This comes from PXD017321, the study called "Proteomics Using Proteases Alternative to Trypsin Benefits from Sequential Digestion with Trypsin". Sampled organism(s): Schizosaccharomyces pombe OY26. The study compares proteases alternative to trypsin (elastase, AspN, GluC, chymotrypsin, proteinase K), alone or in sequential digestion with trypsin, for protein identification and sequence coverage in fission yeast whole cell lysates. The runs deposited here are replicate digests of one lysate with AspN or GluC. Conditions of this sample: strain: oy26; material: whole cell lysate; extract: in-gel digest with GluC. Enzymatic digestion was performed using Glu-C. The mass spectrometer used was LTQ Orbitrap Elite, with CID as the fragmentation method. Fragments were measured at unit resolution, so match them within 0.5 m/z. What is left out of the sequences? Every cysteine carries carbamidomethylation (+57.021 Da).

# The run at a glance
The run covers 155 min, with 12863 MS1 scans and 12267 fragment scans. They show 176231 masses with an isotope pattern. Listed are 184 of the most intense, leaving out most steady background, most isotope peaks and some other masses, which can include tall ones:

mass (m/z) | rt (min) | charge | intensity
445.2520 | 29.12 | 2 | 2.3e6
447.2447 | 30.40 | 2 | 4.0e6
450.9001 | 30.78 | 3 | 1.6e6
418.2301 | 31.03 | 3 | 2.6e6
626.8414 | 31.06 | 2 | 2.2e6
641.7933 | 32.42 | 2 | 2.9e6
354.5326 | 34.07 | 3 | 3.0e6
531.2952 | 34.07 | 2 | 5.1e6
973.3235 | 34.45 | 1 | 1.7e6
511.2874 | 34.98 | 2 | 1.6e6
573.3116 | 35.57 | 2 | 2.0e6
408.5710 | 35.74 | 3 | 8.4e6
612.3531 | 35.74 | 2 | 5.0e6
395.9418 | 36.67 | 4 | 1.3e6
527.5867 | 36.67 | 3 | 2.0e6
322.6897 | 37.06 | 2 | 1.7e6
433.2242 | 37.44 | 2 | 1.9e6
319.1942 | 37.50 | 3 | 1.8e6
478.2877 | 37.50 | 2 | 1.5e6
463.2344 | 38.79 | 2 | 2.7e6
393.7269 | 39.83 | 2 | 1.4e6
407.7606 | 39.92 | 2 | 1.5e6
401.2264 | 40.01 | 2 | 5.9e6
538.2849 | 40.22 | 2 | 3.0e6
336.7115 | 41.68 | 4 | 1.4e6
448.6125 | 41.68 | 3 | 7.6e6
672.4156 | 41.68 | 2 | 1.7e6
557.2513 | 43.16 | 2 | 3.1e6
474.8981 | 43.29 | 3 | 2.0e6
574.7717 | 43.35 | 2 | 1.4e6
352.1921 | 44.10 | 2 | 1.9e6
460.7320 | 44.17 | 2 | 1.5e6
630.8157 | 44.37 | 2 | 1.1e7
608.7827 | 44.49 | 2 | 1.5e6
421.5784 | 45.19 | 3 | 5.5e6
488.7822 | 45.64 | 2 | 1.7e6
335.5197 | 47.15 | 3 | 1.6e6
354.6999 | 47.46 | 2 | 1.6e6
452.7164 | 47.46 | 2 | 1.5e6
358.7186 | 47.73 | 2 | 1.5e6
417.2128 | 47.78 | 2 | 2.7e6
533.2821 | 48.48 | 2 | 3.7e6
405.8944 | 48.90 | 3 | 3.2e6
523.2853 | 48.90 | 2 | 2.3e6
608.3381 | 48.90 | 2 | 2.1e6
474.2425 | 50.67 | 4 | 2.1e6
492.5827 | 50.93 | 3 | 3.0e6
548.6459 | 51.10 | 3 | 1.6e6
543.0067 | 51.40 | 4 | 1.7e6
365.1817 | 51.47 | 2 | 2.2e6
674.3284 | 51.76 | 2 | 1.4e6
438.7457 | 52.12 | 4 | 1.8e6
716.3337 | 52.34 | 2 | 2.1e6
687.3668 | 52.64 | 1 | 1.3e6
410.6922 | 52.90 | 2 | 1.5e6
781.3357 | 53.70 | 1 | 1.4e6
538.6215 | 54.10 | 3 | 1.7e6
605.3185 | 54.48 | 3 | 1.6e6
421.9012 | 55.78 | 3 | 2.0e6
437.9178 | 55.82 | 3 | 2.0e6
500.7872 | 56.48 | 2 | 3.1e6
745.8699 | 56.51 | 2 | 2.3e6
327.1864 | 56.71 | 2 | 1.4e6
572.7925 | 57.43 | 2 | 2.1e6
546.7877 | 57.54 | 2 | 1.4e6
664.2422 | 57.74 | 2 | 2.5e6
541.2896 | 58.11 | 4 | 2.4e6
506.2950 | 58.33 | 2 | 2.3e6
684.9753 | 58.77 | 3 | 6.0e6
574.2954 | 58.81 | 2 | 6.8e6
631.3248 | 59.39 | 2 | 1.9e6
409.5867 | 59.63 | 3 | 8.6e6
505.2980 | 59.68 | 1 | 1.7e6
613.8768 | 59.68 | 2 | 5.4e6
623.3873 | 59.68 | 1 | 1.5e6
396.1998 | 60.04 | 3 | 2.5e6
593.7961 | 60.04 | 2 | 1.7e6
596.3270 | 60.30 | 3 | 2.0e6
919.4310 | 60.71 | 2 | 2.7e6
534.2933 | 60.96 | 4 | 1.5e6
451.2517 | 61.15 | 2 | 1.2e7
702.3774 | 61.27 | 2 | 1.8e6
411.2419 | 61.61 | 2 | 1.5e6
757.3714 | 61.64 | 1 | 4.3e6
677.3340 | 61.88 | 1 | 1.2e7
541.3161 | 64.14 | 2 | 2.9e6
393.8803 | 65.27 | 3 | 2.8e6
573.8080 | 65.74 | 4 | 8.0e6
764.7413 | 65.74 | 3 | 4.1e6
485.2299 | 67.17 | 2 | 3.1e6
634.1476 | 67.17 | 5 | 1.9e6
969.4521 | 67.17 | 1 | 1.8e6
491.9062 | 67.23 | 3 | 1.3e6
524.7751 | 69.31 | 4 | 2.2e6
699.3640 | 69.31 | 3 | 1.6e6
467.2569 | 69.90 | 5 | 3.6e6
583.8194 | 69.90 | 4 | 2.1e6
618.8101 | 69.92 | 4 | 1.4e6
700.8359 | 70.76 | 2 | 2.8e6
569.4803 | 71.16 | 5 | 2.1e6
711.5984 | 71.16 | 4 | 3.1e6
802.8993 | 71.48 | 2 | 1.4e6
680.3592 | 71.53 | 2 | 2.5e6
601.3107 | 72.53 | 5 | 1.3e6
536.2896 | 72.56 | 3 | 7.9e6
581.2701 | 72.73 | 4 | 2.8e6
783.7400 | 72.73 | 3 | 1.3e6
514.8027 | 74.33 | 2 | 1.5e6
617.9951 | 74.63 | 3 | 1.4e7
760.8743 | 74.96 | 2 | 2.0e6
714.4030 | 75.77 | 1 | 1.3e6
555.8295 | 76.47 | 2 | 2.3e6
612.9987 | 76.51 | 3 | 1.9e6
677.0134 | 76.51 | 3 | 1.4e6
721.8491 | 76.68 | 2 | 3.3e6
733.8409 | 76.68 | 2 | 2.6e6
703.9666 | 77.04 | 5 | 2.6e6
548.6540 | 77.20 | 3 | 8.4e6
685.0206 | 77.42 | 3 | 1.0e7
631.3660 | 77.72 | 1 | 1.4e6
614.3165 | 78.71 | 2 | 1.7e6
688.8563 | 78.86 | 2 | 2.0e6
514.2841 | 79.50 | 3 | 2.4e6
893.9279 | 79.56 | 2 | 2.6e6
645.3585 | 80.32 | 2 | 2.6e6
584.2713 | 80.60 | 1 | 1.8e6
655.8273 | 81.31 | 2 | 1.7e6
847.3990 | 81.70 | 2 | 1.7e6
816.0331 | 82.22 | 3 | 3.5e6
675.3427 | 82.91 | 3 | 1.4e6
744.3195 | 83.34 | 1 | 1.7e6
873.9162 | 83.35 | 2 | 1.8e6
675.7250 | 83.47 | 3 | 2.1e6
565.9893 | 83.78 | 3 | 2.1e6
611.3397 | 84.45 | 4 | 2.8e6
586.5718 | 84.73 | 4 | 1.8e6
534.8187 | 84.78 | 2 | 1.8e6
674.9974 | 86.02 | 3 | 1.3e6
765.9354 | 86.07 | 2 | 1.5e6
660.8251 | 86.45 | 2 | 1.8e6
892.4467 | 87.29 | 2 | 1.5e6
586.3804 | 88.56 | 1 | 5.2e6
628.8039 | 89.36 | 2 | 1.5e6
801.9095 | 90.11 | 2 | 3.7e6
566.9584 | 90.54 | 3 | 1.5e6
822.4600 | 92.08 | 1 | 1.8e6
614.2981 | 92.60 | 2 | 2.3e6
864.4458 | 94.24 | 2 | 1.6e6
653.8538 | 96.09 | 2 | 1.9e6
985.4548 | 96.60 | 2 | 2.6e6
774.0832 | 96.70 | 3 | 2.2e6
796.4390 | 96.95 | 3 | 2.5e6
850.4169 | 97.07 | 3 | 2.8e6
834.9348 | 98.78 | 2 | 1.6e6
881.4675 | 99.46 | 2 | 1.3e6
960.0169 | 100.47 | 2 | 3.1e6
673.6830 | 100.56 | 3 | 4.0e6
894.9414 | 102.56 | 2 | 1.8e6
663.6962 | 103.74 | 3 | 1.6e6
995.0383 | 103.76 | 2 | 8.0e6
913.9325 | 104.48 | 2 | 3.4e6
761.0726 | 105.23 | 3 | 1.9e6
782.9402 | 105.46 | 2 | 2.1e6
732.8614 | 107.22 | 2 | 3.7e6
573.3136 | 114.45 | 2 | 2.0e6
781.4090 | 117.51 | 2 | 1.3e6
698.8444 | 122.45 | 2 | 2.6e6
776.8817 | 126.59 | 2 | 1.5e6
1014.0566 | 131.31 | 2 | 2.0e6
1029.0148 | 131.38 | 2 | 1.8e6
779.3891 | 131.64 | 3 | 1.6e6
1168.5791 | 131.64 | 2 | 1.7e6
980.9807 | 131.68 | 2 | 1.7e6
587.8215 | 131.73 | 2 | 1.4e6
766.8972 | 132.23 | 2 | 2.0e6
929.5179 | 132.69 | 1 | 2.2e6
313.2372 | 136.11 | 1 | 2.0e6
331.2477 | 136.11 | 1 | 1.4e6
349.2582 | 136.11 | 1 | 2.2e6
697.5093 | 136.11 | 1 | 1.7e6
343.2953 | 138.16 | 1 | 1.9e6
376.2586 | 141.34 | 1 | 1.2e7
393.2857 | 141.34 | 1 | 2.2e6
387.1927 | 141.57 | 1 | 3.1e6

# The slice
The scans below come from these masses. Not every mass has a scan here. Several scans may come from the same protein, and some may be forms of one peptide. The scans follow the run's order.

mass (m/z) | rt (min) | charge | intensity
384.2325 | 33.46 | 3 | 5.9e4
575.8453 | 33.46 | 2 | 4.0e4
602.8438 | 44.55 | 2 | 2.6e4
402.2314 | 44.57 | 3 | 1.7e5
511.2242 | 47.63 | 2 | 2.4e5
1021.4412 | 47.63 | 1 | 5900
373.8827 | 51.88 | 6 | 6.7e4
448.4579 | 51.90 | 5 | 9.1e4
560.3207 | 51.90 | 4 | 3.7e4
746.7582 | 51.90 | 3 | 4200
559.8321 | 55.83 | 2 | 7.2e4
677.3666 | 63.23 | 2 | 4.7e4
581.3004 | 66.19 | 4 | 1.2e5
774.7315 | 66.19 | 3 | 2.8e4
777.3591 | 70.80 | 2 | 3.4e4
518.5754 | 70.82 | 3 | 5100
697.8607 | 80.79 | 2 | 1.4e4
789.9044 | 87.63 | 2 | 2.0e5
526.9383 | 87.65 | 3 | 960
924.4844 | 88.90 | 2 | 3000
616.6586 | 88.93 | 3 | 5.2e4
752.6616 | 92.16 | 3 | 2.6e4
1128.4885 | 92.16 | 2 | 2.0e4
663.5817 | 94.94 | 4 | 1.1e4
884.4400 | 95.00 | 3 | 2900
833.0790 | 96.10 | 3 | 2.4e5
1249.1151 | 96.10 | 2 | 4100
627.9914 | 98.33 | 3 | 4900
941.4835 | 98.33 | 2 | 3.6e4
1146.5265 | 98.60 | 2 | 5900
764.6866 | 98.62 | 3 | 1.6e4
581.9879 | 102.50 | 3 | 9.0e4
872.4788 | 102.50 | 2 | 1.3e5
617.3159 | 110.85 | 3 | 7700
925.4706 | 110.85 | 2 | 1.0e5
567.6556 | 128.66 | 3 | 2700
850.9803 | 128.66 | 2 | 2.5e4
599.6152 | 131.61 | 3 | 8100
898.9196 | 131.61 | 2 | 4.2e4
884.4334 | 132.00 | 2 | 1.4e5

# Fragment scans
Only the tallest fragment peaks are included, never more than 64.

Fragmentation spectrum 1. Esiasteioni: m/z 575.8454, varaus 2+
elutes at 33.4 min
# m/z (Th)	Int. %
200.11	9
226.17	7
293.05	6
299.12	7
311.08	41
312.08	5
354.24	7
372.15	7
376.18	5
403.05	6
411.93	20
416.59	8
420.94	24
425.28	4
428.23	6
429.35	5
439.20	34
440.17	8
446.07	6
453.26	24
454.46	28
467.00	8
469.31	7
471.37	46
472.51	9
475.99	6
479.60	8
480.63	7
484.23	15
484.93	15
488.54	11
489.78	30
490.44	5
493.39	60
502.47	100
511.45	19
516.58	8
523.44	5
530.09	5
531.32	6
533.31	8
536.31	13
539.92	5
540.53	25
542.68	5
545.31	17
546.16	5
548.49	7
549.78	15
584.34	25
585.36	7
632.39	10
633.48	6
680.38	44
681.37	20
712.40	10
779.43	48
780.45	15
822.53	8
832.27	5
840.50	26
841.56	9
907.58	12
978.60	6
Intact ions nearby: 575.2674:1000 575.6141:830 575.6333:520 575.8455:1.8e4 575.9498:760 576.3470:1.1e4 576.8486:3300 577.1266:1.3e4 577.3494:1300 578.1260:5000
Top hit: ATAKVIKKYE (almost certain, 99%)
From: Probable UTP--glucose-1-phosphate uridylyltransferase (fyu1, P78811)
Annotation: 226.17 (b3-H2O), 293.05 (y2-H2O), 311.08 (y2), 354.24 (b4-H2O), 372.15 (b4), 420.94 (b8++), 439.20 (y3), 440.17 (y3 M+1), 453.26 (b5-H2O), 454.46 (y7++), 471.37 (b5), 472.51 (b5 M+1), 489.78 (y8++), 502.47 (b9++), 540.53 (y9++), 584.34 (b6), 585.36 (b6 M+1), 680.38 (y5), 681.37 (y5 M+1), 712.40 (b7), 779.43 (y6), 780.45 (y6 M+1), 822.53 (b8-H2O), 840.50 (b8), 841.56 (b8 M+1), 907.58 (y7), 978.60 (y8)

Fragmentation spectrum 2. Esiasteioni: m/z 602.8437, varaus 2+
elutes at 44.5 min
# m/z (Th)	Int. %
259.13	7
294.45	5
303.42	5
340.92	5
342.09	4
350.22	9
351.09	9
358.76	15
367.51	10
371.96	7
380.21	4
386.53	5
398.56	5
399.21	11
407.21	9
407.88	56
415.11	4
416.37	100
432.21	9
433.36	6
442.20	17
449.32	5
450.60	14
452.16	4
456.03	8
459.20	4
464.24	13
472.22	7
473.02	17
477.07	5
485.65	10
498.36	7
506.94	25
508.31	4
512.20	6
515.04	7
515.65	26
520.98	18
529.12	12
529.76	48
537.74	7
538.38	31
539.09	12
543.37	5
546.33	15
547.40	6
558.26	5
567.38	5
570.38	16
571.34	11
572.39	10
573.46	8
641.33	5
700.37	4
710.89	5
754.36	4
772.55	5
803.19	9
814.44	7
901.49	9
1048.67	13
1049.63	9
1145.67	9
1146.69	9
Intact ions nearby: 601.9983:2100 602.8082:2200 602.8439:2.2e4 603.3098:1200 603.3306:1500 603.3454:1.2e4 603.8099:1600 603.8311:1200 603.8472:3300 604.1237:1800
Top hit: RFAGRKDLLE (almost certain, 99%)
From: Argininosuccinate synthase (arg12, O94354)
Annotation: 358.76 (b6++), 415.11 (b4-NH3), 432.21 (b4), 473.02 (b8++), 529.76 (b9++), 570.38 (b5-H2O), 814.44 (b7-NH3), 901.49 (y8), 1048.67 (y9), 1049.63 (y9 M+1)

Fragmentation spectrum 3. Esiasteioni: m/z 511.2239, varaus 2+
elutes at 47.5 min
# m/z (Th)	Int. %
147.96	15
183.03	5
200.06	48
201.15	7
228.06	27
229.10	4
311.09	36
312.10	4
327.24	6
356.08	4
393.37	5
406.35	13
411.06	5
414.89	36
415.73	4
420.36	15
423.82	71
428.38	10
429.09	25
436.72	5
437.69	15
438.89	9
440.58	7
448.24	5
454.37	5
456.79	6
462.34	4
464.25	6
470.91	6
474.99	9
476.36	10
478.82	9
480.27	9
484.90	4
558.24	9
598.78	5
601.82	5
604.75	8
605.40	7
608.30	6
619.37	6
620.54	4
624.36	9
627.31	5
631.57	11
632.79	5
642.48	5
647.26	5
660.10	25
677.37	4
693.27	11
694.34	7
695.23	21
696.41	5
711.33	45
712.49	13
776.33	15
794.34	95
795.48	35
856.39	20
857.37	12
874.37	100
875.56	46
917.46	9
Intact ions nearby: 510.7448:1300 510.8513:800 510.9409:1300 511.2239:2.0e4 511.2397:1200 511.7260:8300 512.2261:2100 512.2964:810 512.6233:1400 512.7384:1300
Top hit: NIVHCSYE (almost certain, 99%)
From: Argininosuccinate synthase (arg12, O94354)
Annotation: 147.96 (y1), 200.06 (a2), 228.06 (b2), 311.09 (y2), 327.24 (b3), 437.69 (b7++), 454.37 (y7++), 464.25 (b4), 558.24 (y4), 624.36 (b5), 693.27 (b6-H2O), 695.23 (y5), 696.41 (y5 M+1), 711.33 (b6), 712.49 (b6 M+1), 776.33 (y6-H2O), 794.34 (y6), 795.48 (y6 M+1), 856.39 (b7-H2O), 874.37 (b7), 875.56 (b7 M+1)

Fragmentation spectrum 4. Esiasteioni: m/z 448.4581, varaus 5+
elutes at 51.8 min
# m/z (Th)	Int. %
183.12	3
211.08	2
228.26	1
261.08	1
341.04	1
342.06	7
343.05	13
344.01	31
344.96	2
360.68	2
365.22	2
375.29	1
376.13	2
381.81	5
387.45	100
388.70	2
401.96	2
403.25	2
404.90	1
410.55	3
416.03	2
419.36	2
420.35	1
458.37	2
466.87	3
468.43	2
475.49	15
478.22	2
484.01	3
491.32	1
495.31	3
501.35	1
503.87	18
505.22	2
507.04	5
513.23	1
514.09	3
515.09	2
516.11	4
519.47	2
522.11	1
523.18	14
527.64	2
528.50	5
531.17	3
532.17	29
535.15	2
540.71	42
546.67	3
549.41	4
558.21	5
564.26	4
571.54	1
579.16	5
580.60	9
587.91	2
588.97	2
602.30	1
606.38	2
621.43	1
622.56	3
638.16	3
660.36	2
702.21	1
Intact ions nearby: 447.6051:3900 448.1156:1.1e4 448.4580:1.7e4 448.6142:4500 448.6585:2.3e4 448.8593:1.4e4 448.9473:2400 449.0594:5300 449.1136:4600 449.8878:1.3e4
Top hit: LNHLASTVKDPLAKKAFQKE (almost certain, 99%)
From: Probable UTP--glucose-1-phosphate uridylyltransferase (fyu1, P78811)
Annotation: 387.45 (y10+++), 475.49 (y8++), 540.71 (b10++), 549.41 (b5), 580.60 (y10++), 588.97 (b11++), 638.16 (y11++)

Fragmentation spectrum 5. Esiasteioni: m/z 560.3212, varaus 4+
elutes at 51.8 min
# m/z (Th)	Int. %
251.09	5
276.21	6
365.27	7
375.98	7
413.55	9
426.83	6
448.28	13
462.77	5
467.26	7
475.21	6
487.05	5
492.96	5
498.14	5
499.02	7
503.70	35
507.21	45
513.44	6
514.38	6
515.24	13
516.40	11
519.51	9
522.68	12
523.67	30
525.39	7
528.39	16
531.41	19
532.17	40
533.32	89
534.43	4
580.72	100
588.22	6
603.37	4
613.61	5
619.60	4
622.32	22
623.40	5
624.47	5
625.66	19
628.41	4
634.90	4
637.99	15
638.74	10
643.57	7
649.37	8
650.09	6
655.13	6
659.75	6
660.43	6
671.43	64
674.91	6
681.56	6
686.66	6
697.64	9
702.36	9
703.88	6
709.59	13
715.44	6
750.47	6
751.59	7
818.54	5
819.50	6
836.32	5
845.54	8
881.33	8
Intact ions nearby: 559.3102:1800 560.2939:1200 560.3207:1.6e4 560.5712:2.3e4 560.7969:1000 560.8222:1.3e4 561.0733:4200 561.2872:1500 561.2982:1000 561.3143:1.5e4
Top hit: LNHLASTVKDPLAKKAFQKE (almost certain, 99%)
From: Probable UTP--glucose-1-phosphate uridylyltransferase (fyu1, P78811)
Annotation: 365.27 (b3), 531.41 (b10-H2O++ or b5-H2O), 533.32 (y4-H2O), 534.43 (y4-H2O M+1), 580.72 (y10++), 622.32 (y5), 623.40 (y5 M+1), 625.66 (y17+++), 637.99 (y11++), 671.43 (y18+++), 702.36 (y12++), 750.47 (y6), 751.59 (y13++), 845.54 (y15++)

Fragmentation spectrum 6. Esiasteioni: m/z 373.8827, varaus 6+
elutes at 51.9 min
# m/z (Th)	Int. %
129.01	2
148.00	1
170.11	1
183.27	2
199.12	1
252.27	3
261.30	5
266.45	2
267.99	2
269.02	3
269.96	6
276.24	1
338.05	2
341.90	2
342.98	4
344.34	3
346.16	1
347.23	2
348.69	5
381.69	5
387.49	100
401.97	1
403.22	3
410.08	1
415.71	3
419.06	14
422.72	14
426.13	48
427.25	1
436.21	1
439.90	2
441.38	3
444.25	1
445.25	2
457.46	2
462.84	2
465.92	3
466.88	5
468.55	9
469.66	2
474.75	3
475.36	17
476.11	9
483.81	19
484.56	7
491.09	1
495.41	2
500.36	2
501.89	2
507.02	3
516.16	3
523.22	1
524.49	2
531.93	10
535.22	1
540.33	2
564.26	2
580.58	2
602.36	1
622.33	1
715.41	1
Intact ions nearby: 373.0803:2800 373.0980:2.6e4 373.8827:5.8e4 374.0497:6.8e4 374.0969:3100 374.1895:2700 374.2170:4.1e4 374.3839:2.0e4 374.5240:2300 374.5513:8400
Top hit: LNHLASTVKDPLAKKAFQKE (almost certain, 99%)
From: Probable UTP--glucose-1-phosphate uridylyltransferase (fyu1, P78811)
Annotation: 183.27 (b3++), 347.23 (b3-H2O), 387.49 (y10+++), 419.06 (b8++), 439.90 (y7++), 468.55 (y12+++), 475.36 (y8++)

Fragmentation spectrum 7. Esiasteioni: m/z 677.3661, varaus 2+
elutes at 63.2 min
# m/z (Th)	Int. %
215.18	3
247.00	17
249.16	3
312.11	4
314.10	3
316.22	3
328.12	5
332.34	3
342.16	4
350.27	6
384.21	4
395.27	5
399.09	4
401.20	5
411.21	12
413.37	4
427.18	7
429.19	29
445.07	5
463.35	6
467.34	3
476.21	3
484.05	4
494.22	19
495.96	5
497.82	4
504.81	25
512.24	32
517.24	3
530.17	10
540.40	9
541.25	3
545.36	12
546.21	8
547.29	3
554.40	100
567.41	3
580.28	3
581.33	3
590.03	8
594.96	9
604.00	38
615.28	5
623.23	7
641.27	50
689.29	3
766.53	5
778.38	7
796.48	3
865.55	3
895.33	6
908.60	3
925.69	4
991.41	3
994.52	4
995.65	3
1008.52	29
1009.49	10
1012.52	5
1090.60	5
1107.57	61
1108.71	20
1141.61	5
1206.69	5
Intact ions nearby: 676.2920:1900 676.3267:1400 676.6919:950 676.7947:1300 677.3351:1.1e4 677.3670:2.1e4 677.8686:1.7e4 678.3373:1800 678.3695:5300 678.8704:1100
Top hit: LVESPKPEQVVE (almost certain, 99%)
From: Probable UTP--glucose-1-phosphate uridylyltransferase (fyu1, P78811)
Annotation: 247.00 (y2), 314.10 (a3), 328.12 (y3-H2O), 342.16 (b3), 401.20 (a4), 411.21 (b4-H2O), 429.19 (b4), 463.35 (y8++), 504.81 (b9++), 545.36 (b10-H2O++), 554.40 (b10++), 594.96 (b11-H2O++), 604.00 (b11++), 991.41 (b9-NH3), 994.52 (y9-H2O), 995.65 (y9-H2O M+1), 1008.52 (b9), 1009.49 (b9 M+1), 1012.52 (y9), 1090.60 (b10-NH3), 1107.57 (b10), 1108.71 (b10 M+1), 1141.61 (y10), 1206.69 (b11)

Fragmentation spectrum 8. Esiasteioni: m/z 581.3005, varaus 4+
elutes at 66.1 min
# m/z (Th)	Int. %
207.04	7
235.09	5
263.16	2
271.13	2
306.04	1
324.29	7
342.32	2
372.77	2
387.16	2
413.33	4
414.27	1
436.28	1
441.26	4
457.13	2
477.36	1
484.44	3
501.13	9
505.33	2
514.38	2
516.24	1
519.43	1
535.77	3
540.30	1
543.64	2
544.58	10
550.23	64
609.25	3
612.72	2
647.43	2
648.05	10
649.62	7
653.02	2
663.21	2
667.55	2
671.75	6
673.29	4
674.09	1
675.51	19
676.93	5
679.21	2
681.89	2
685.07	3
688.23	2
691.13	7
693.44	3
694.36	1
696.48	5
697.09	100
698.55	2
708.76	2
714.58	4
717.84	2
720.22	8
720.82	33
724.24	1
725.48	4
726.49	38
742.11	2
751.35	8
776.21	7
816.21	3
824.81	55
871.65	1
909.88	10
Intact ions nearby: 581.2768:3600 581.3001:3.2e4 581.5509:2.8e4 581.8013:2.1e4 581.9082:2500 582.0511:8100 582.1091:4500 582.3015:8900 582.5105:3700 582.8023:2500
Top hit: YAAAKGIPVTQTTKKPWSMDE (almost certain, 99%)
From: Argininosuccinate synthase (arg12, O94354)
Annotation: 207.04 (a2), 235.09 (b2), 263.16 (y2), 550.23 (y14+++), 675.51 (b7), 697.09 (y19+++), 720.82 (y20+++), 726.49 (y12++), 824.81 (y14++), 909.88 (y16++)

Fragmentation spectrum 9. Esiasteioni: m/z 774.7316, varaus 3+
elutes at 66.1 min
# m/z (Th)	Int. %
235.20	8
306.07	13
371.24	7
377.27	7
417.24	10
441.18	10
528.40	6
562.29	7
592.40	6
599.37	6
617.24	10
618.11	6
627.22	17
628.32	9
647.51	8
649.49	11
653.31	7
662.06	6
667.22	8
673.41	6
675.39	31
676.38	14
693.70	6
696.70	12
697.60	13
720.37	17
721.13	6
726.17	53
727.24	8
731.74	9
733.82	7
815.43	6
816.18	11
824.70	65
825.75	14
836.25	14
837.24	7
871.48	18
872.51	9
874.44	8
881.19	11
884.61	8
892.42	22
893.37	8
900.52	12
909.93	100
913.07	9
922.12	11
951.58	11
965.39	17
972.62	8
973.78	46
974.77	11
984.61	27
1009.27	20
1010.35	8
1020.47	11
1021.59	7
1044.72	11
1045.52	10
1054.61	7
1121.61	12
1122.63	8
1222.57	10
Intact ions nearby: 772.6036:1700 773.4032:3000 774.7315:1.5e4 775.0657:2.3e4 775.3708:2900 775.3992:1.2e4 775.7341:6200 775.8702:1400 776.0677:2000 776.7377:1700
The same neutral mass as scan 8, in a different charge state and at about the same time. Shared peaks include scan 8's b2, b7, y14++ and y16++.
Top hit: YAAAKGIPVTQTTKKPWSMDE (almost certain, 99%)
From: Argininosuccinate synthase (arg12, O94354)
Annotation: 235.20 (b2), 306.07 (b3), 377.27 (b4), 562.29 (b6), 592.40 (b12-H2O++), 649.49 (y17+++), 667.22 (y5), 675.39 (b7), 676.38 (b7 M+1), 726.17 (y12++ or b20+++), 815.43 (y14-H2O++), 824.70 (y14++), 871.48 (b9), 872.51 (b9 M+1), 874.44 (y7-H2O), 881.19 (y15++), 892.42 (y7), 893.37 (y7 M+1), 900.52 (y16-H2O++), 909.93 (y16++), 965.39 (b18++), 972.62 (b10), 973.78 (y17++), 1009.27 (y18++), 1020.47 (y8), 1044.72 (y19++), 1121.61 (y9), 1122.63 (y9 M+1), 1222.57 (y10)

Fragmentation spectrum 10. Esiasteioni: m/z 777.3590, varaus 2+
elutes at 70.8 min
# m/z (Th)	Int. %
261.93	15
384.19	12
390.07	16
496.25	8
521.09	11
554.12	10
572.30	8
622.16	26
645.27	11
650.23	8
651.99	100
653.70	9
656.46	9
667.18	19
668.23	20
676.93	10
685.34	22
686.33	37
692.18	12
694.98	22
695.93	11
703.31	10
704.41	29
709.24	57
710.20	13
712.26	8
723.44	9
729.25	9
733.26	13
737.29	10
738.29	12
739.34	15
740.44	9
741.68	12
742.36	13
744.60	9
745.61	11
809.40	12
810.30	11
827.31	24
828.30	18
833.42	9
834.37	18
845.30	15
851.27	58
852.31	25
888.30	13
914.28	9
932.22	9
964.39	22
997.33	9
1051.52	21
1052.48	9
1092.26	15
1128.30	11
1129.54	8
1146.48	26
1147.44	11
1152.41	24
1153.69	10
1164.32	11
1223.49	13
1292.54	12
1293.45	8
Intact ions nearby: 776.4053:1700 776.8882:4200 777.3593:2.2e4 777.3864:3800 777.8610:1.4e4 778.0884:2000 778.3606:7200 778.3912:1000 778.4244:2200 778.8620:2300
Top hit: DNTATSIAASTMKNE (almost certain, 99%)
From: Probable UTP--glucose-1-phosphate uridylyltransferase (fyu1, P78811)
Annotation: 261.93 (y2), 390.07 (y3), 521.09 (y4), 622.16 (y5), 692.18 (y6-NH3), 703.31 (b7), 709.24 (y6), 710.20 (y6 M+1), 827.31 (b9-H2O), 845.30 (b9), 851.27 (y8), 852.31 (y8 M+1), 914.28 (b10-H2O), 964.39 (y9), 1051.52 (y10), 1052.48 (y10 M+1), 1146.48 (b12-H2O), 1147.44 (b12-H2O M+1), 1152.41 (y11), 1164.32 (b12), 1223.49 (y12), 1292.54 (b13), 1293.45 (b13 M+1)

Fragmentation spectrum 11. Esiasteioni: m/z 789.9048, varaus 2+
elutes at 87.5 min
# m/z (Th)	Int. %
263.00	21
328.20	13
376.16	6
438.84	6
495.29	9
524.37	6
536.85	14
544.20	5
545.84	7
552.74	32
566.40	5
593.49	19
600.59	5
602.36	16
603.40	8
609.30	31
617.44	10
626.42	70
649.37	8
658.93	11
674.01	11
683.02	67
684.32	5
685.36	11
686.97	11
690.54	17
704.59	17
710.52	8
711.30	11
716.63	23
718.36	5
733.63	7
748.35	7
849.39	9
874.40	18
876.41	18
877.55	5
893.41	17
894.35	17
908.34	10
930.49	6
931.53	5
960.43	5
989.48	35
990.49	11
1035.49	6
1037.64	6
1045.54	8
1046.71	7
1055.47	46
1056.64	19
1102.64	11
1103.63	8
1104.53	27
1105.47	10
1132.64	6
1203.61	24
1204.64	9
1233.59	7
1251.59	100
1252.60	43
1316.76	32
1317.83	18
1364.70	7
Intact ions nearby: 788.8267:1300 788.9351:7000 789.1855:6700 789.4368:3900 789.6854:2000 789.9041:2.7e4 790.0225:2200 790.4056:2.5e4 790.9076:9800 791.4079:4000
Top hit: TLLPVPHTADSAIDE (almost certain, 99%)
From: Probable UTP--glucose-1-phosphate uridylyltransferase (fyu1, P78811)
Annotation: 263.00 (y2), 328.20 (b3), 376.16 (y3), 524.37 (b5), 593.49 (a6 or b12-H2O++), 602.36 (b12++), 617.44 (y12-H2O++), 626.42 (y12++), 649.37 (y6), 658.93 (b13++), 674.01 (y13-H2O++), 683.02 (y13++), 930.49 (b9), 1045.54 (b10), 1046.71 (b10 M+1), 1055.47 (y10), 1056.64 (y10 M+1), 1132.64 (b11), 1203.61 (b12), 1204.64 (b12 M+1), 1233.59 (y12-H2O), 1251.59 (y12), 1252.60 (y12 M+1), 1316.76 (b13), 1317.83 (b13 M+1), 1364.70 (y13)

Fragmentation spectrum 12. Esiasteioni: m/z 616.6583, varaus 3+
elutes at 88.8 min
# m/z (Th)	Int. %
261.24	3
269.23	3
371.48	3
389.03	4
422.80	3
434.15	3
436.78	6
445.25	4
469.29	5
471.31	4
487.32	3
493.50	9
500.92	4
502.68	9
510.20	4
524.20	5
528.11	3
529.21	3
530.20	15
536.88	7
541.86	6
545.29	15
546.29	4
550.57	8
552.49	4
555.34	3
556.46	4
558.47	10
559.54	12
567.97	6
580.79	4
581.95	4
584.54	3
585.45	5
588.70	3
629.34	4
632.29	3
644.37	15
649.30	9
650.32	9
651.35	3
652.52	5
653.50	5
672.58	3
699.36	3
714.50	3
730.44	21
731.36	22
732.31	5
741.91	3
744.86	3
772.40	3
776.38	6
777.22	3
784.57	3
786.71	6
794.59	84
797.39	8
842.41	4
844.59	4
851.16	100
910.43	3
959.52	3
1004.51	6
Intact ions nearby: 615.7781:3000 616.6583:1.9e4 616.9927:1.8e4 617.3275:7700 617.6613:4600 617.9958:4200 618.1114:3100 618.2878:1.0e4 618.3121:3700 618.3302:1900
Top hit: VRDGNSFLDLSVRQIE (almost certain, 99%)
From: Probable UTP--glucose-1-phosphate uridylyltransferase (fyu1, P78811)
Annotation: 261.24 (y2), 445.25 (b8++), 502.68 (b9++), 524.20 (b5-H2O), 530.20 (b14+++), 536.88 (y9++), 545.29 (y4), 546.29 (y4 M+1), 550.57 (b10-H2O++), 559.54 (b10++), 629.34 (b6), 644.37 (y5), 730.44 (b13++ or y13-H2O++), 731.36 (y6), 732.31 (y6 M+1), 776.38 (b7), 777.22 (b7 M+1), 794.59 (b14++), 851.16 (b15++), 959.52 (y8), 1004.51 (b9)

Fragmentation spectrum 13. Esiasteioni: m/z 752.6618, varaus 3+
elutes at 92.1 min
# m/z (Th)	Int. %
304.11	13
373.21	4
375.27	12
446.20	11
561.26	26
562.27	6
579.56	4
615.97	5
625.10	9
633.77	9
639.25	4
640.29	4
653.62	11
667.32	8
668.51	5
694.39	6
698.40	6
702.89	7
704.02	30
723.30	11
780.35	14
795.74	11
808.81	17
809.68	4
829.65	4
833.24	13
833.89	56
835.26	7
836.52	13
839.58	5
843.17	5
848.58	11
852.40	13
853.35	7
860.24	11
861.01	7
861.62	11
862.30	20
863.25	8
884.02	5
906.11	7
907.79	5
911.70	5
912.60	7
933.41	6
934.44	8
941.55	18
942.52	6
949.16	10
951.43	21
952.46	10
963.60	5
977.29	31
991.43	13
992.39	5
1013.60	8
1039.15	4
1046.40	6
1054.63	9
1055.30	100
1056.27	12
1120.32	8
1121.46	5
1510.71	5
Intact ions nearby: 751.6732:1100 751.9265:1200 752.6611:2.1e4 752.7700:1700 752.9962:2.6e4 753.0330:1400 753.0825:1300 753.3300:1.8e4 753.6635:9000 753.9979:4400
Top hit: VICYMANVGQEEDWDAARE (almost certain, 99%)
From: Argininosuccinate synthase (arg12, O94354)
Annotation: 304.11 (y2), 373.21 (b3), 375.27 (y3), 446.20 (y4), 561.26 (y5), 562.27 (y5 M+1), 625.10 (y10++), 633.77 (b11++), 639.25 (a5), 653.62 (y11++), 667.32 (b5), 702.89 (y12++), 795.74 (y14++), 835.26 (b7-NH3), 848.58 (b14++), 852.40 (b7), 853.35 (b7 M+1), 862.30 (y7), 863.25 (y7 M+1), 906.11 (b15++), 934.44 (b8-NH3), 941.55 (b16++), 951.43 (b8), 952.46 (b8 M+1), 977.29 (b17++), 991.43 (y8), 992.39 (y8 M+1), 1055.30 (b18++), 1120.32 (y9), 1121.46 (y9 M+1)

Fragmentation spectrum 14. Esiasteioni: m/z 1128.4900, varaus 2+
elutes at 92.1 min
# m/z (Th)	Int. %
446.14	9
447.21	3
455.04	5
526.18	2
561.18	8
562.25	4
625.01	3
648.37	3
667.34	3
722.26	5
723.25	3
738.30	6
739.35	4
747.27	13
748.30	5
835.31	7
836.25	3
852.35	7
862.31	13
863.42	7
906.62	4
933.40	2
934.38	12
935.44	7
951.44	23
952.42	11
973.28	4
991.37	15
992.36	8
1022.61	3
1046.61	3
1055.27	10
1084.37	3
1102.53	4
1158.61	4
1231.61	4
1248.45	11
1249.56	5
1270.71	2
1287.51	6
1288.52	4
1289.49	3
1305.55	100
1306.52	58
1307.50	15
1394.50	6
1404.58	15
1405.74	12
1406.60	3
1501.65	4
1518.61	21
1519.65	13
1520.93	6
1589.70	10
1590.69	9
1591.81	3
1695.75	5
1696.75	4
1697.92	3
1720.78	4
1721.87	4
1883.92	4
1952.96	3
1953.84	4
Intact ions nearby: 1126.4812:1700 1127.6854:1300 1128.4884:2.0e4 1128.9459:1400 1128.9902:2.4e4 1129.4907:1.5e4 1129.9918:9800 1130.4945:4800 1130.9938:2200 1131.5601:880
Same neutral mass as scan 13, in a different charge state and at about the same time. Shared peaks include scan 13's b5, b7, b8, b18++, y4, y5, y7 and y8.
Top hit: VICYMANVGQEEDWDAARE (almost certain, 99%)
From: Argininosuccinate synthase (arg12, O94354)
Annotation: 446.14 (y4), 447.21 (y4 M+1), 561.18 (y5), 562.25 (y5 M+1), 667.34 (b5), 738.30 (b6), 747.27 (y6), 748.30 (y6 M+1), 835.31 (b7-NH3), 836.25 (b7-NH3 M+1), 852.35 (b7), 862.31 (y7), 863.42 (y7 M+1), 933.40 (b8-H2O), 934.38 (b8-NH3), 935.44 (b8-NH3 M+1), 951.44 (b8), 952.42 (b8 M+1), 973.28 (y8-H2O), 991.37 (y8), 992.36 (y8 M+1), 1022.61 (y17++), 1055.27 (b18++), 1102.53 (y9-H2O), 1248.45 (y10), 1249.56 (y10 M+1), 1287.51 (y11-H2O), 1305.55 (y11), 1306.52 (y11 M+1), 1394.50 (b12), 1404.58 (y12), 1405.74 (y12 M+1), 1501.65 (y13-NH3), 1518.61 (y13), 1519.65 (y13 M+1), 1589.70 (y14), 1590.69 (y14 M+1), 1695.75 (b14), 1696.75 (b14 M+1), 1720.78 (y15), 1721.87 (y15 M+1)

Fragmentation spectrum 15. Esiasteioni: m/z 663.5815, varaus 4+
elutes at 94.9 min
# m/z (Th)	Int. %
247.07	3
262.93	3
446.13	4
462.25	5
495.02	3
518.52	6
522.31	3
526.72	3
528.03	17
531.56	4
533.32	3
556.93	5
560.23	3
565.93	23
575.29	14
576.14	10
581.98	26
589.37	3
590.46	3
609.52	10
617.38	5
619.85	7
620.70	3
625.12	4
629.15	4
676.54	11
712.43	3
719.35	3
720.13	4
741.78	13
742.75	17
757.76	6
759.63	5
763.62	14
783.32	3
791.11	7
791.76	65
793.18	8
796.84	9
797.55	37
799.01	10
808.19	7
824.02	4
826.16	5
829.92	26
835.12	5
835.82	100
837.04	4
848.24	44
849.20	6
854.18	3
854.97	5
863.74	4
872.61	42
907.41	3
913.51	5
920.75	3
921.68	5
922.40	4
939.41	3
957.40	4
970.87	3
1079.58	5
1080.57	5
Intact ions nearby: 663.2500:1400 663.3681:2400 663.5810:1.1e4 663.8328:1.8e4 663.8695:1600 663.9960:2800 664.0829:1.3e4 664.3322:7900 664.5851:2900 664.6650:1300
Top hit: HLNRKYNVNVPFVLMNSFNTDE (almost certain, 99%)
From: Probable UTP--glucose-1-phosphate uridylyltransferase (fyu1, P78811)
Annotation: 528.03 (b13+++), 565.93 (b14+++), 609.52 (b15+++), 625.12 (y5), 676.54 (b17+++), 741.78 (b12++), 763.62 (b19+++), 791.76 (b13++), 797.55 (b20+++), 835.82 (b21+++), 848.24 (b14++), 913.51 (b15++), 939.41 (y8-H2O), 957.40 (y8)

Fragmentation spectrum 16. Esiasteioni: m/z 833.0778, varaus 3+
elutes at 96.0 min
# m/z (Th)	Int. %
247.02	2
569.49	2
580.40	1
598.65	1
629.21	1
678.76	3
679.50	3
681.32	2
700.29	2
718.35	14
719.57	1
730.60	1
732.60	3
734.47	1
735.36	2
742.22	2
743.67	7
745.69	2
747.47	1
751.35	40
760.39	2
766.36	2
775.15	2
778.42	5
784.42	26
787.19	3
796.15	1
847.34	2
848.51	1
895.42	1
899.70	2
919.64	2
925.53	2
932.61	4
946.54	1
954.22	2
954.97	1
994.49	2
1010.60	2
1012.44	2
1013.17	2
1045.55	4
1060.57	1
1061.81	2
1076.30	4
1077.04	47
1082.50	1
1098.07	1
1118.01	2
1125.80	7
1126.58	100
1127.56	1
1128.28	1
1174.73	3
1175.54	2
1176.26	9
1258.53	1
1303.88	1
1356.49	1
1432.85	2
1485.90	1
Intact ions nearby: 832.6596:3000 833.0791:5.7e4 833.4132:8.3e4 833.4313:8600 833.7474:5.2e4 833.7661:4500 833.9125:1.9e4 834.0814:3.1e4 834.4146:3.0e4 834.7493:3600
Top hit: DARGSEINWDLVESPKPEQVVE (highly likely, 90%)
From: Probable UTP--glucose-1-phosphate uridylyltransferase (fyu1, P78811)
Annotation: 678.76 (b12++), 718.35 (b19+++), 743.67 (b13++), 751.35 (b20+++), 784.42 (b21+++), 787.19 (b14++), 899.70 (b16++), 925.53 (y8), 932.61 (y16-H2O++)

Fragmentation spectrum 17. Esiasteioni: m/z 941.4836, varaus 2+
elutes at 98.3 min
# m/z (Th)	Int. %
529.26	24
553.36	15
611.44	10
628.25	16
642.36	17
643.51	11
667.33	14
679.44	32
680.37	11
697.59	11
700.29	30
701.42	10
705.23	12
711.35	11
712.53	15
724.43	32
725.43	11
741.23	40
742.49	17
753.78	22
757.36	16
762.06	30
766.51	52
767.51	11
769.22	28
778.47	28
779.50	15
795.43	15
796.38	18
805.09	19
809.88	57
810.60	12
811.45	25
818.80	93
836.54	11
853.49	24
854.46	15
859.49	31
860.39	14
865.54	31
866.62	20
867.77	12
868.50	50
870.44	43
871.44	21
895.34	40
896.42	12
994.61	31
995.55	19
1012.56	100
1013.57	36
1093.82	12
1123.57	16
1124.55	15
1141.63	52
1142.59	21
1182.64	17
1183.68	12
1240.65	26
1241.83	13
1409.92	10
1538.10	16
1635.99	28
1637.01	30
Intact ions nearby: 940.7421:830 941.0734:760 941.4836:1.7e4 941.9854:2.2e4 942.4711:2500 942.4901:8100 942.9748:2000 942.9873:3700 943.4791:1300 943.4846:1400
Relative to scan 7, this peptide measures about 528.24 Da heavier. Shared peaks include that scan's y9 and y10. Moved by the same mass: scan 7's b3 to 870.44 (b7 here), b10 to 1635.99 (b14 here).
Top hit: INWDLVESPKPEQVVE (almost certain, 99%)
From: Probable UTP--glucose-1-phosphate uridylyltransferase (fyu1, P78811)
Annotation: 529.26 (b4), 642.36 (b5), 700.29 (y6), 701.42 (y6 M+1), 724.43 (b6-NH3), 725.43 (b6-NH3 M+1), 741.23 (b6), 811.45 (y7-NH3), 853.49 (b7-NH3), 854.46 (b7-NH3 M+1), 870.44 (b7), 871.44 (b7 M+1), 1012.56 (y9), 1013.57 (y9 M+1), 1123.57 (y10-H2O), 1141.63 (y10), 1142.59 (y10 M+1), 1182.64 (b10), 1183.68 (b10 M+1), 1240.65 (y11), 1241.83 (y11 M+1), 1635.99 (b14), 1637.01 (b14 M+1)

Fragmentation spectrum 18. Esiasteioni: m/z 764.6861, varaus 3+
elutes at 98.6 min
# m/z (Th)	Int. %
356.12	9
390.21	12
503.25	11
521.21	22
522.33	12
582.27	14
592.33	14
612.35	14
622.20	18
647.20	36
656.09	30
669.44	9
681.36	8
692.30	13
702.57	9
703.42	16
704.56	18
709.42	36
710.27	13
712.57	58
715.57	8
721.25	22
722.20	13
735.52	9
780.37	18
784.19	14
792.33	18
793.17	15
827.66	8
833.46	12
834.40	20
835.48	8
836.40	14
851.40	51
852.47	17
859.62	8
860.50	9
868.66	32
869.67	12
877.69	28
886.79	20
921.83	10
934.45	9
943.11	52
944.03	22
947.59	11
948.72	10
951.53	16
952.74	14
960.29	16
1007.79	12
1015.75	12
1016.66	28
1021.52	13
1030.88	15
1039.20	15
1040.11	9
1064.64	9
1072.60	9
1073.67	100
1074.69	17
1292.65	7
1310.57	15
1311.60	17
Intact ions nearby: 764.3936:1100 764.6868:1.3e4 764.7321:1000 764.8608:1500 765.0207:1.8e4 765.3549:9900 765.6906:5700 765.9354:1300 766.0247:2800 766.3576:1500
Compared with scan 10, this peptide measures about 738.33 Da heavier. The peaks in common include that scan's y3, y5, y6 and y8.
Top hit: SQSAFAFDNTATSIAASTMKNE (almost certain, 99%)
From: Probable UTP--glucose-1-phosphate uridylyltransferase (fyu1, P78811)
Annotation: 356.12 (b4-H2O), 390.21 (y3), 503.25 (b5-H2O or y4-H2O), 521.21 (y4 or b5), 592.33 (b6), 612.35 (y12++ or b12-H2O++), 622.20 (y5), 656.09 (b13-H2O++), 692.30 (y6-NH3), 709.42 (y6), 710.27 (y6 M+1), 712.57 (b14-H2O++), 721.25 (b14++ or b7-H2O), 780.37 (y7), 792.33 (b16++), 834.40 (y8-NH3), 835.48 (y8-NH3 M+1), 851.40 (y8), 852.47 (y8 M+1), 886.79 (y17++ or b18++), 943.11 (b19-H2O++), 1039.20 (y20++), 1310.57 (b13-H2O)

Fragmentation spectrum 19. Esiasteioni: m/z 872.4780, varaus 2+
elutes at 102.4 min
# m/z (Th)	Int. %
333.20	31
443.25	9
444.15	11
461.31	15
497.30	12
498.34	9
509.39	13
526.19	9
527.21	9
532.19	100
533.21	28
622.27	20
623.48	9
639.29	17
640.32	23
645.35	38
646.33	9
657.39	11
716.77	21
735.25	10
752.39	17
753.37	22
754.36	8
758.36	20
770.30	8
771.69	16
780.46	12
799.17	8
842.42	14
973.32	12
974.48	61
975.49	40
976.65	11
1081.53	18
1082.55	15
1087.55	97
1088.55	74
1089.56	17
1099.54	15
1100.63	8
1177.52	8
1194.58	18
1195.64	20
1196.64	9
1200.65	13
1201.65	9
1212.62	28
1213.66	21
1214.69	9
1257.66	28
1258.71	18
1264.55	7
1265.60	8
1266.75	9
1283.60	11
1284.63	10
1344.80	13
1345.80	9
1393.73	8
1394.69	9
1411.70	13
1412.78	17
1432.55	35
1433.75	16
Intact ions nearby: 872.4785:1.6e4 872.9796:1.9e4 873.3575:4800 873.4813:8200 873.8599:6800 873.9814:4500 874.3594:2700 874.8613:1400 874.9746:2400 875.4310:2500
Top hit: ALTNSGIIDTLIAQGKE (almost certain, 99%)
From: Probable UTP--glucose-1-phosphate uridylyltransferase (fyu1, P78811)
Annotation: 333.20 (y3), 444.15 (y4-NH3), 461.31 (y4), 526.19 (b6-H2O), 532.19 (y5), 533.21 (y5 M+1), 639.29 (b7-H2O), 640.32 (b7-NH3), 645.35 (y6), 646.33 (y6 M+1), 657.39 (b7), 752.39 (b8-H2O), 753.37 (b8-NH3), 754.36 (b8-NH3 M+1), 758.36 (y7), 770.30 (b8), 780.46 (y15++), 842.42 (y8-NH3), 974.48 (y9), 975.49 (y9 M+1), 1081.53 (b11-H2O), 1087.55 (y10), 1088.55 (y10 M+1), 1099.54 (b11), 1100.63 (b11 M+1), 1194.58 (b12-H2O), 1195.64 (b12-NH3), 1196.64 (b12-NH3 M+1), 1200.65 (y11), 1201.65 (y11 M+1), 1212.62 (b12), 1213.66 (b12 M+1), 1257.66 (y12), 1258.71 (y12 M+1), 1265.60 (b13-H2O), 1283.60 (b13), 1284.63 (b13 M+1), 1344.80 (y13), 1345.80 (y13 M+1), 1393.73 (b14-H2O), 1394.69 (b14-NH3), 1411.70 (b14)

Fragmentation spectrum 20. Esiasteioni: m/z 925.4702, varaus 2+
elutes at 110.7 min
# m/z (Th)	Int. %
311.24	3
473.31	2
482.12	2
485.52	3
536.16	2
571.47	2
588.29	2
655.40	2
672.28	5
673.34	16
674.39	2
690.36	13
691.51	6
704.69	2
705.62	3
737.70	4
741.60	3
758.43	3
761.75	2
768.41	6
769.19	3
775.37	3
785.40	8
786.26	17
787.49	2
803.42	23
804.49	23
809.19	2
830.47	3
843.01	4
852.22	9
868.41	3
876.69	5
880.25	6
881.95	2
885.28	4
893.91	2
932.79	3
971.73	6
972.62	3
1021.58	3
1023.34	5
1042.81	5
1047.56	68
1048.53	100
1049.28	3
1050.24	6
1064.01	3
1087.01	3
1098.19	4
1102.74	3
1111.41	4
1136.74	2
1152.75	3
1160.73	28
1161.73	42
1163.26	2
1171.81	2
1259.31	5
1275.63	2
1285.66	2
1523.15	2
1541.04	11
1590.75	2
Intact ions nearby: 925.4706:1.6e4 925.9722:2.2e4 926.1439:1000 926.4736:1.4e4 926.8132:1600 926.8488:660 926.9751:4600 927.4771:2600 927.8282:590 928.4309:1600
Top hit: FINDTVIPAAQANAIYE (highly likely, 90%)
From: Argininosuccinate synthase (arg12, O94354)
Annotation: 311.24 (y2), 473.31 (b4-NH3), 672.28 (b6-H2O), 673.34 (b6-NH3), 674.39 (b6-NH3 M+1), 690.36 (b6), 691.51 (b6 M+1), 775.37 (a7), 785.40 (b7-H2O), 786.26 (b7-NH3), 803.42 (b7), 971.73 (b9), 972.62 (b9 M+1), 1047.56 (y10), 1152.75 (b11-H2O), 1160.73 (y11)

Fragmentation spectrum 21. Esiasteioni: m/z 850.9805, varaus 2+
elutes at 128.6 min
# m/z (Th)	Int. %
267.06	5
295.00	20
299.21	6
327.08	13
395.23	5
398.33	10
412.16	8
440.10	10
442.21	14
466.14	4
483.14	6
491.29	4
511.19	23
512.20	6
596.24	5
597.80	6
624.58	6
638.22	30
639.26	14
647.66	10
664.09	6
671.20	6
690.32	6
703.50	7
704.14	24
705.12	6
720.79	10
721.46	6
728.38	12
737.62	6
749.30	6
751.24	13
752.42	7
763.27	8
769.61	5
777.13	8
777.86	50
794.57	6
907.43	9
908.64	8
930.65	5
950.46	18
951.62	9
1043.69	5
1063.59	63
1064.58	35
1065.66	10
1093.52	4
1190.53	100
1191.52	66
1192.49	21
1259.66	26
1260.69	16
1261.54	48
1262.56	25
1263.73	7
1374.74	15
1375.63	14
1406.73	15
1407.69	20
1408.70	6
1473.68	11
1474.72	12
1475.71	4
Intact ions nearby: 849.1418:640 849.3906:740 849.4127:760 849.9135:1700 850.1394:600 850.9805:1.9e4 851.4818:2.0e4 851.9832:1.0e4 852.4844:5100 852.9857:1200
Top hit: VQVIAPWRLPVFFE (almost certain, 99%)
From: Argininosuccinate synthase (arg12, O94354)
Annotation: 295.00 (y2), 299.21 (a3), 327.08 (b3), 412.16 (a4), 440.10 (b4), 442.21 (y3), 483.14 (a5), 511.19 (b5), 512.20 (b5 M+1), 638.22 (y5), 639.26 (y5 M+1), 728.38 (y12-H2O++), 751.24 (y6), 752.42 (y6 M+1), 777.86 (b13++), 907.43 (y7), 950.46 (b8), 951.62 (b8 M+1), 1063.59 (b9), 1064.58 (b9 M+1), 1093.52 (y8), 1190.53 (y9), 1191.52 (y9 M+1), 1259.66 (b11), 1260.69 (b11 M+1), 1261.54 (y10), 1262.56 (y10 M+1), 1374.74 (y11), 1375.63 (y11 M+1), 1406.73 (b12), 1473.68 (y12), 1474.72 (y12 M+1)

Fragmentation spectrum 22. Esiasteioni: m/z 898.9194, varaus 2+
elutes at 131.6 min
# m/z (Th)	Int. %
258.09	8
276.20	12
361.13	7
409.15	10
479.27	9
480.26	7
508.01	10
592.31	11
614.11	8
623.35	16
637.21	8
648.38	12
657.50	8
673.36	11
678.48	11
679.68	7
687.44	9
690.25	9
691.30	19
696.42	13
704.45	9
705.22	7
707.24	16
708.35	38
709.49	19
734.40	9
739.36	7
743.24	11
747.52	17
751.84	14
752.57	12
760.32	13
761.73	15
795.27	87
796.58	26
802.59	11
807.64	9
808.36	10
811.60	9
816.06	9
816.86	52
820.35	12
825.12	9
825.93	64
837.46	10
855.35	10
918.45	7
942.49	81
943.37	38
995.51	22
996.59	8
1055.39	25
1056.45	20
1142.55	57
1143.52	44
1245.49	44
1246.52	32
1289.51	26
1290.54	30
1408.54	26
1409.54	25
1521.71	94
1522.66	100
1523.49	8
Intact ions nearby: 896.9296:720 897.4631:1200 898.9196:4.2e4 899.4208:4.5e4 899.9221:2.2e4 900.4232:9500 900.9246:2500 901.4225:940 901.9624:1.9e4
Top hit: MDNFFSLFSRYLQE (almost certain, 99%)
From: Probable UTP--glucose-1-phosphate uridylyltransferase (fyu1, P78811)
Annotation: 258.09 (y2-H2O), 276.20 (y2), 361.13 (b3), 508.01 (b4), 623.35 (b10++), 637.21 (b5-H2O), 690.25 (y5-H2O), 691.30 (y5-NH3), 708.35 (y5), 709.49 (y5 M+1), 795.27 (y6), 855.35 (b7), 942.49 (y7), 943.37 (y7 M+1), 1055.39 (y8), 1056.45 (y8 M+1), 1142.55 (y9), 1143.52 (y9 M+1), 1245.49 (b10), 1246.52 (b10 M+1), 1289.51 (y10), 1408.54 (b11), 1409.54 (b11 M+1), 1521.71 (b12), 1522.66 (b12 M+1)

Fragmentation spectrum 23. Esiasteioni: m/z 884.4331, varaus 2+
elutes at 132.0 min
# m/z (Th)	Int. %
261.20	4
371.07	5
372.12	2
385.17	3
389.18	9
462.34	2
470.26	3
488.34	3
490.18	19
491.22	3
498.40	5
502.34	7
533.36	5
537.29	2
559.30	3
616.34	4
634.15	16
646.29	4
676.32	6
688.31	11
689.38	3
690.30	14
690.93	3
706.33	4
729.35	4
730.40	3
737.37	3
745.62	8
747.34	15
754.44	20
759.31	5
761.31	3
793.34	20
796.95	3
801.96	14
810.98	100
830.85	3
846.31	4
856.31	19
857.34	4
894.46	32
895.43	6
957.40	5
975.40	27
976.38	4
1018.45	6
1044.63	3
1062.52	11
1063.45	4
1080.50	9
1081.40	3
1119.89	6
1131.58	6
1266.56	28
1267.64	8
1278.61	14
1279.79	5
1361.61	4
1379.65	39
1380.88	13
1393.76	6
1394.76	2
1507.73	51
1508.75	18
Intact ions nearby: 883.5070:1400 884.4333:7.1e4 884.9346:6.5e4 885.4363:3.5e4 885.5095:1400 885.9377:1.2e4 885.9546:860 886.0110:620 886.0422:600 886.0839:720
Top hit: LGGFDPTWTSGFIQIE (almost certain, 99%)
From: Argininosuccinate synthase (arg12, O94354)
Annotation: 261.20 (y2), 389.18 (y3), 462.34 (a5), 490.18 (b5), 491.22 (b5 M+1), 502.34 (y4), 559.30 (a6), 688.31 (b7), 706.33 (y6), 793.34 (y7), 856.31 (b8-H2O), 857.34 (b8-H2O M+1), 894.46 (y8), 895.43 (y8 M+1), 957.40 (b9-H2O), 975.40 (b9), 976.38 (b9 M+1), 1062.52 (b10 or y9-H2O), 1080.50 (y9), 1081.40 (y9 M+1), 1266.56 (b12), 1267.64 (b12 M+1), 1278.61 (y11), 1279.79 (y11 M+1), 1361.61 (b13-H2O), 1379.65 (b13), 1393.76 (y12), 1394.76 (y12 M+1), 1507.73 (b14), 1508.75 (b14 M+1)

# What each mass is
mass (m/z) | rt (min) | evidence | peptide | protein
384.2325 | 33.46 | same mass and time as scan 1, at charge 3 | ATAKVIKKYE | fyu1
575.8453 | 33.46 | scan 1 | ATAKVIKKYE | fyu1
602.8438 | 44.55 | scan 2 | RFAGRKDLLE | arg12
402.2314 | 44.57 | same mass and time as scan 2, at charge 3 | RFAGRKDLLE | arg12
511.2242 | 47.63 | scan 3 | NIVHCSYE | arg12
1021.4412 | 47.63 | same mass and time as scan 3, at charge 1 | NIVHCSYE | arg12
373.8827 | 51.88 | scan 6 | LNHLASTVKDPLAKKAFQKE | fyu1
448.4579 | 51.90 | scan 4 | LNHLASTVKDPLAKKAFQKE | fyu1
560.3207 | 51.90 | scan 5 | LNHLASTVKDPLAKKAFQKE | fyu1
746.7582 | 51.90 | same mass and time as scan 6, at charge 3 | LNHLASTVKDPLAKKAFQKE | fyu1
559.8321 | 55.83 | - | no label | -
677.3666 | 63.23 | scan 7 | LVESPKPEQVVE | fyu1
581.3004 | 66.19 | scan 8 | YAAAKGIPVTQTTKKPWSMDE | arg12
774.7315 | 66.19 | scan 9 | YAAAKGIPVTQTTKKPWSMDE | arg12
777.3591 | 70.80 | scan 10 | DNTATSIAASTMKNE | fyu1
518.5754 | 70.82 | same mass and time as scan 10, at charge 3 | DNTATSIAASTMKNE | fyu1
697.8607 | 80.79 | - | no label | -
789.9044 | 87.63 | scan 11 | TLLPVPHTADSAIDE | fyu1
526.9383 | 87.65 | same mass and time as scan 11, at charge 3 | TLLPVPHTADSAIDE | fyu1
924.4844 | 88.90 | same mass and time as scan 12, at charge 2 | VRDGNSFLDLSVRQIE | fyu1
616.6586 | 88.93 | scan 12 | VRDGNSFLDLSVRQIE | fyu1
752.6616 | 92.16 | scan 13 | VICYMANVGQEEDWDAARE | arg12
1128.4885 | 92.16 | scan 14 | VICYMANVGQEEDWDAARE | arg12
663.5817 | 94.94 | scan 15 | HLNRKYNVNVPFVLMNSFNTDE | fyu1
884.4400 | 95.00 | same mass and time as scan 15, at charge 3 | HLNRKYNVNVPFVLMNSFNTDE | fyu1
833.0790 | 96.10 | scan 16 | DARGSEINWDLVESPKPEQVVE | fyu1
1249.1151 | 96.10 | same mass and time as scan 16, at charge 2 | DARGSEINWDLVESPKPEQVVE | fyu1
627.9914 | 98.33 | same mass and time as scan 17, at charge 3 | INWDLVESPKPEQVVE | fyu1
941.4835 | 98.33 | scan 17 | INWDLVESPKPEQVVE | fyu1
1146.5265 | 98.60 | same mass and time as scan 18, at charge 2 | SQSAFAFDNTATSIAASTMKNE | fyu1
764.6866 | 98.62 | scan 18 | SQSAFAFDNTATSIAASTMKNE | fyu1
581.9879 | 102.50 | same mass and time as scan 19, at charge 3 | ALTNSGIIDTLIAQGKE | fyu1
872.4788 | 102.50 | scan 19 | ALTNSGIIDTLIAQGKE | fyu1
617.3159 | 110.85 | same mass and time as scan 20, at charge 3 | FINDTVIPAAQANAIYE | arg12
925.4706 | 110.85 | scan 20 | FINDTVIPAAQANAIYE | arg12
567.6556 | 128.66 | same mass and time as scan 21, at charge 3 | VQVIAPWRLPVFFE | arg12
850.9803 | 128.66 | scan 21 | VQVIAPWRLPVFFE | arg12
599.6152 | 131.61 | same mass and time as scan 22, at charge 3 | MDNFFSLFSRYLQE | fyu1
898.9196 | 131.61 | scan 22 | MDNFFSLFSRYLQE | fyu1
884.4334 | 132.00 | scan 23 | LGGFDPTWTSGFIQIE | arg12

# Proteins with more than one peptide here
- Scans 1, 4, 5, 6, 7, 10, 11, 12, 15, 16, 17, 18, 19 and 22: 12 peptides of Probable UTP--glucose-1-phosphate uridylyltransferase (fyu1, P78811). These scans cover residues 15-92, 134-181, 202-216 and 228-244 of its 506 residues.
- Scans 2, 3, 8, 9, 13, 14, 20, 21 and 23: 7 peptides of Argininosuccinate synthase (arg12, O94354). These scans cover residues 32-50, 69-85, 140-192 and 381-396 of its 410 residues.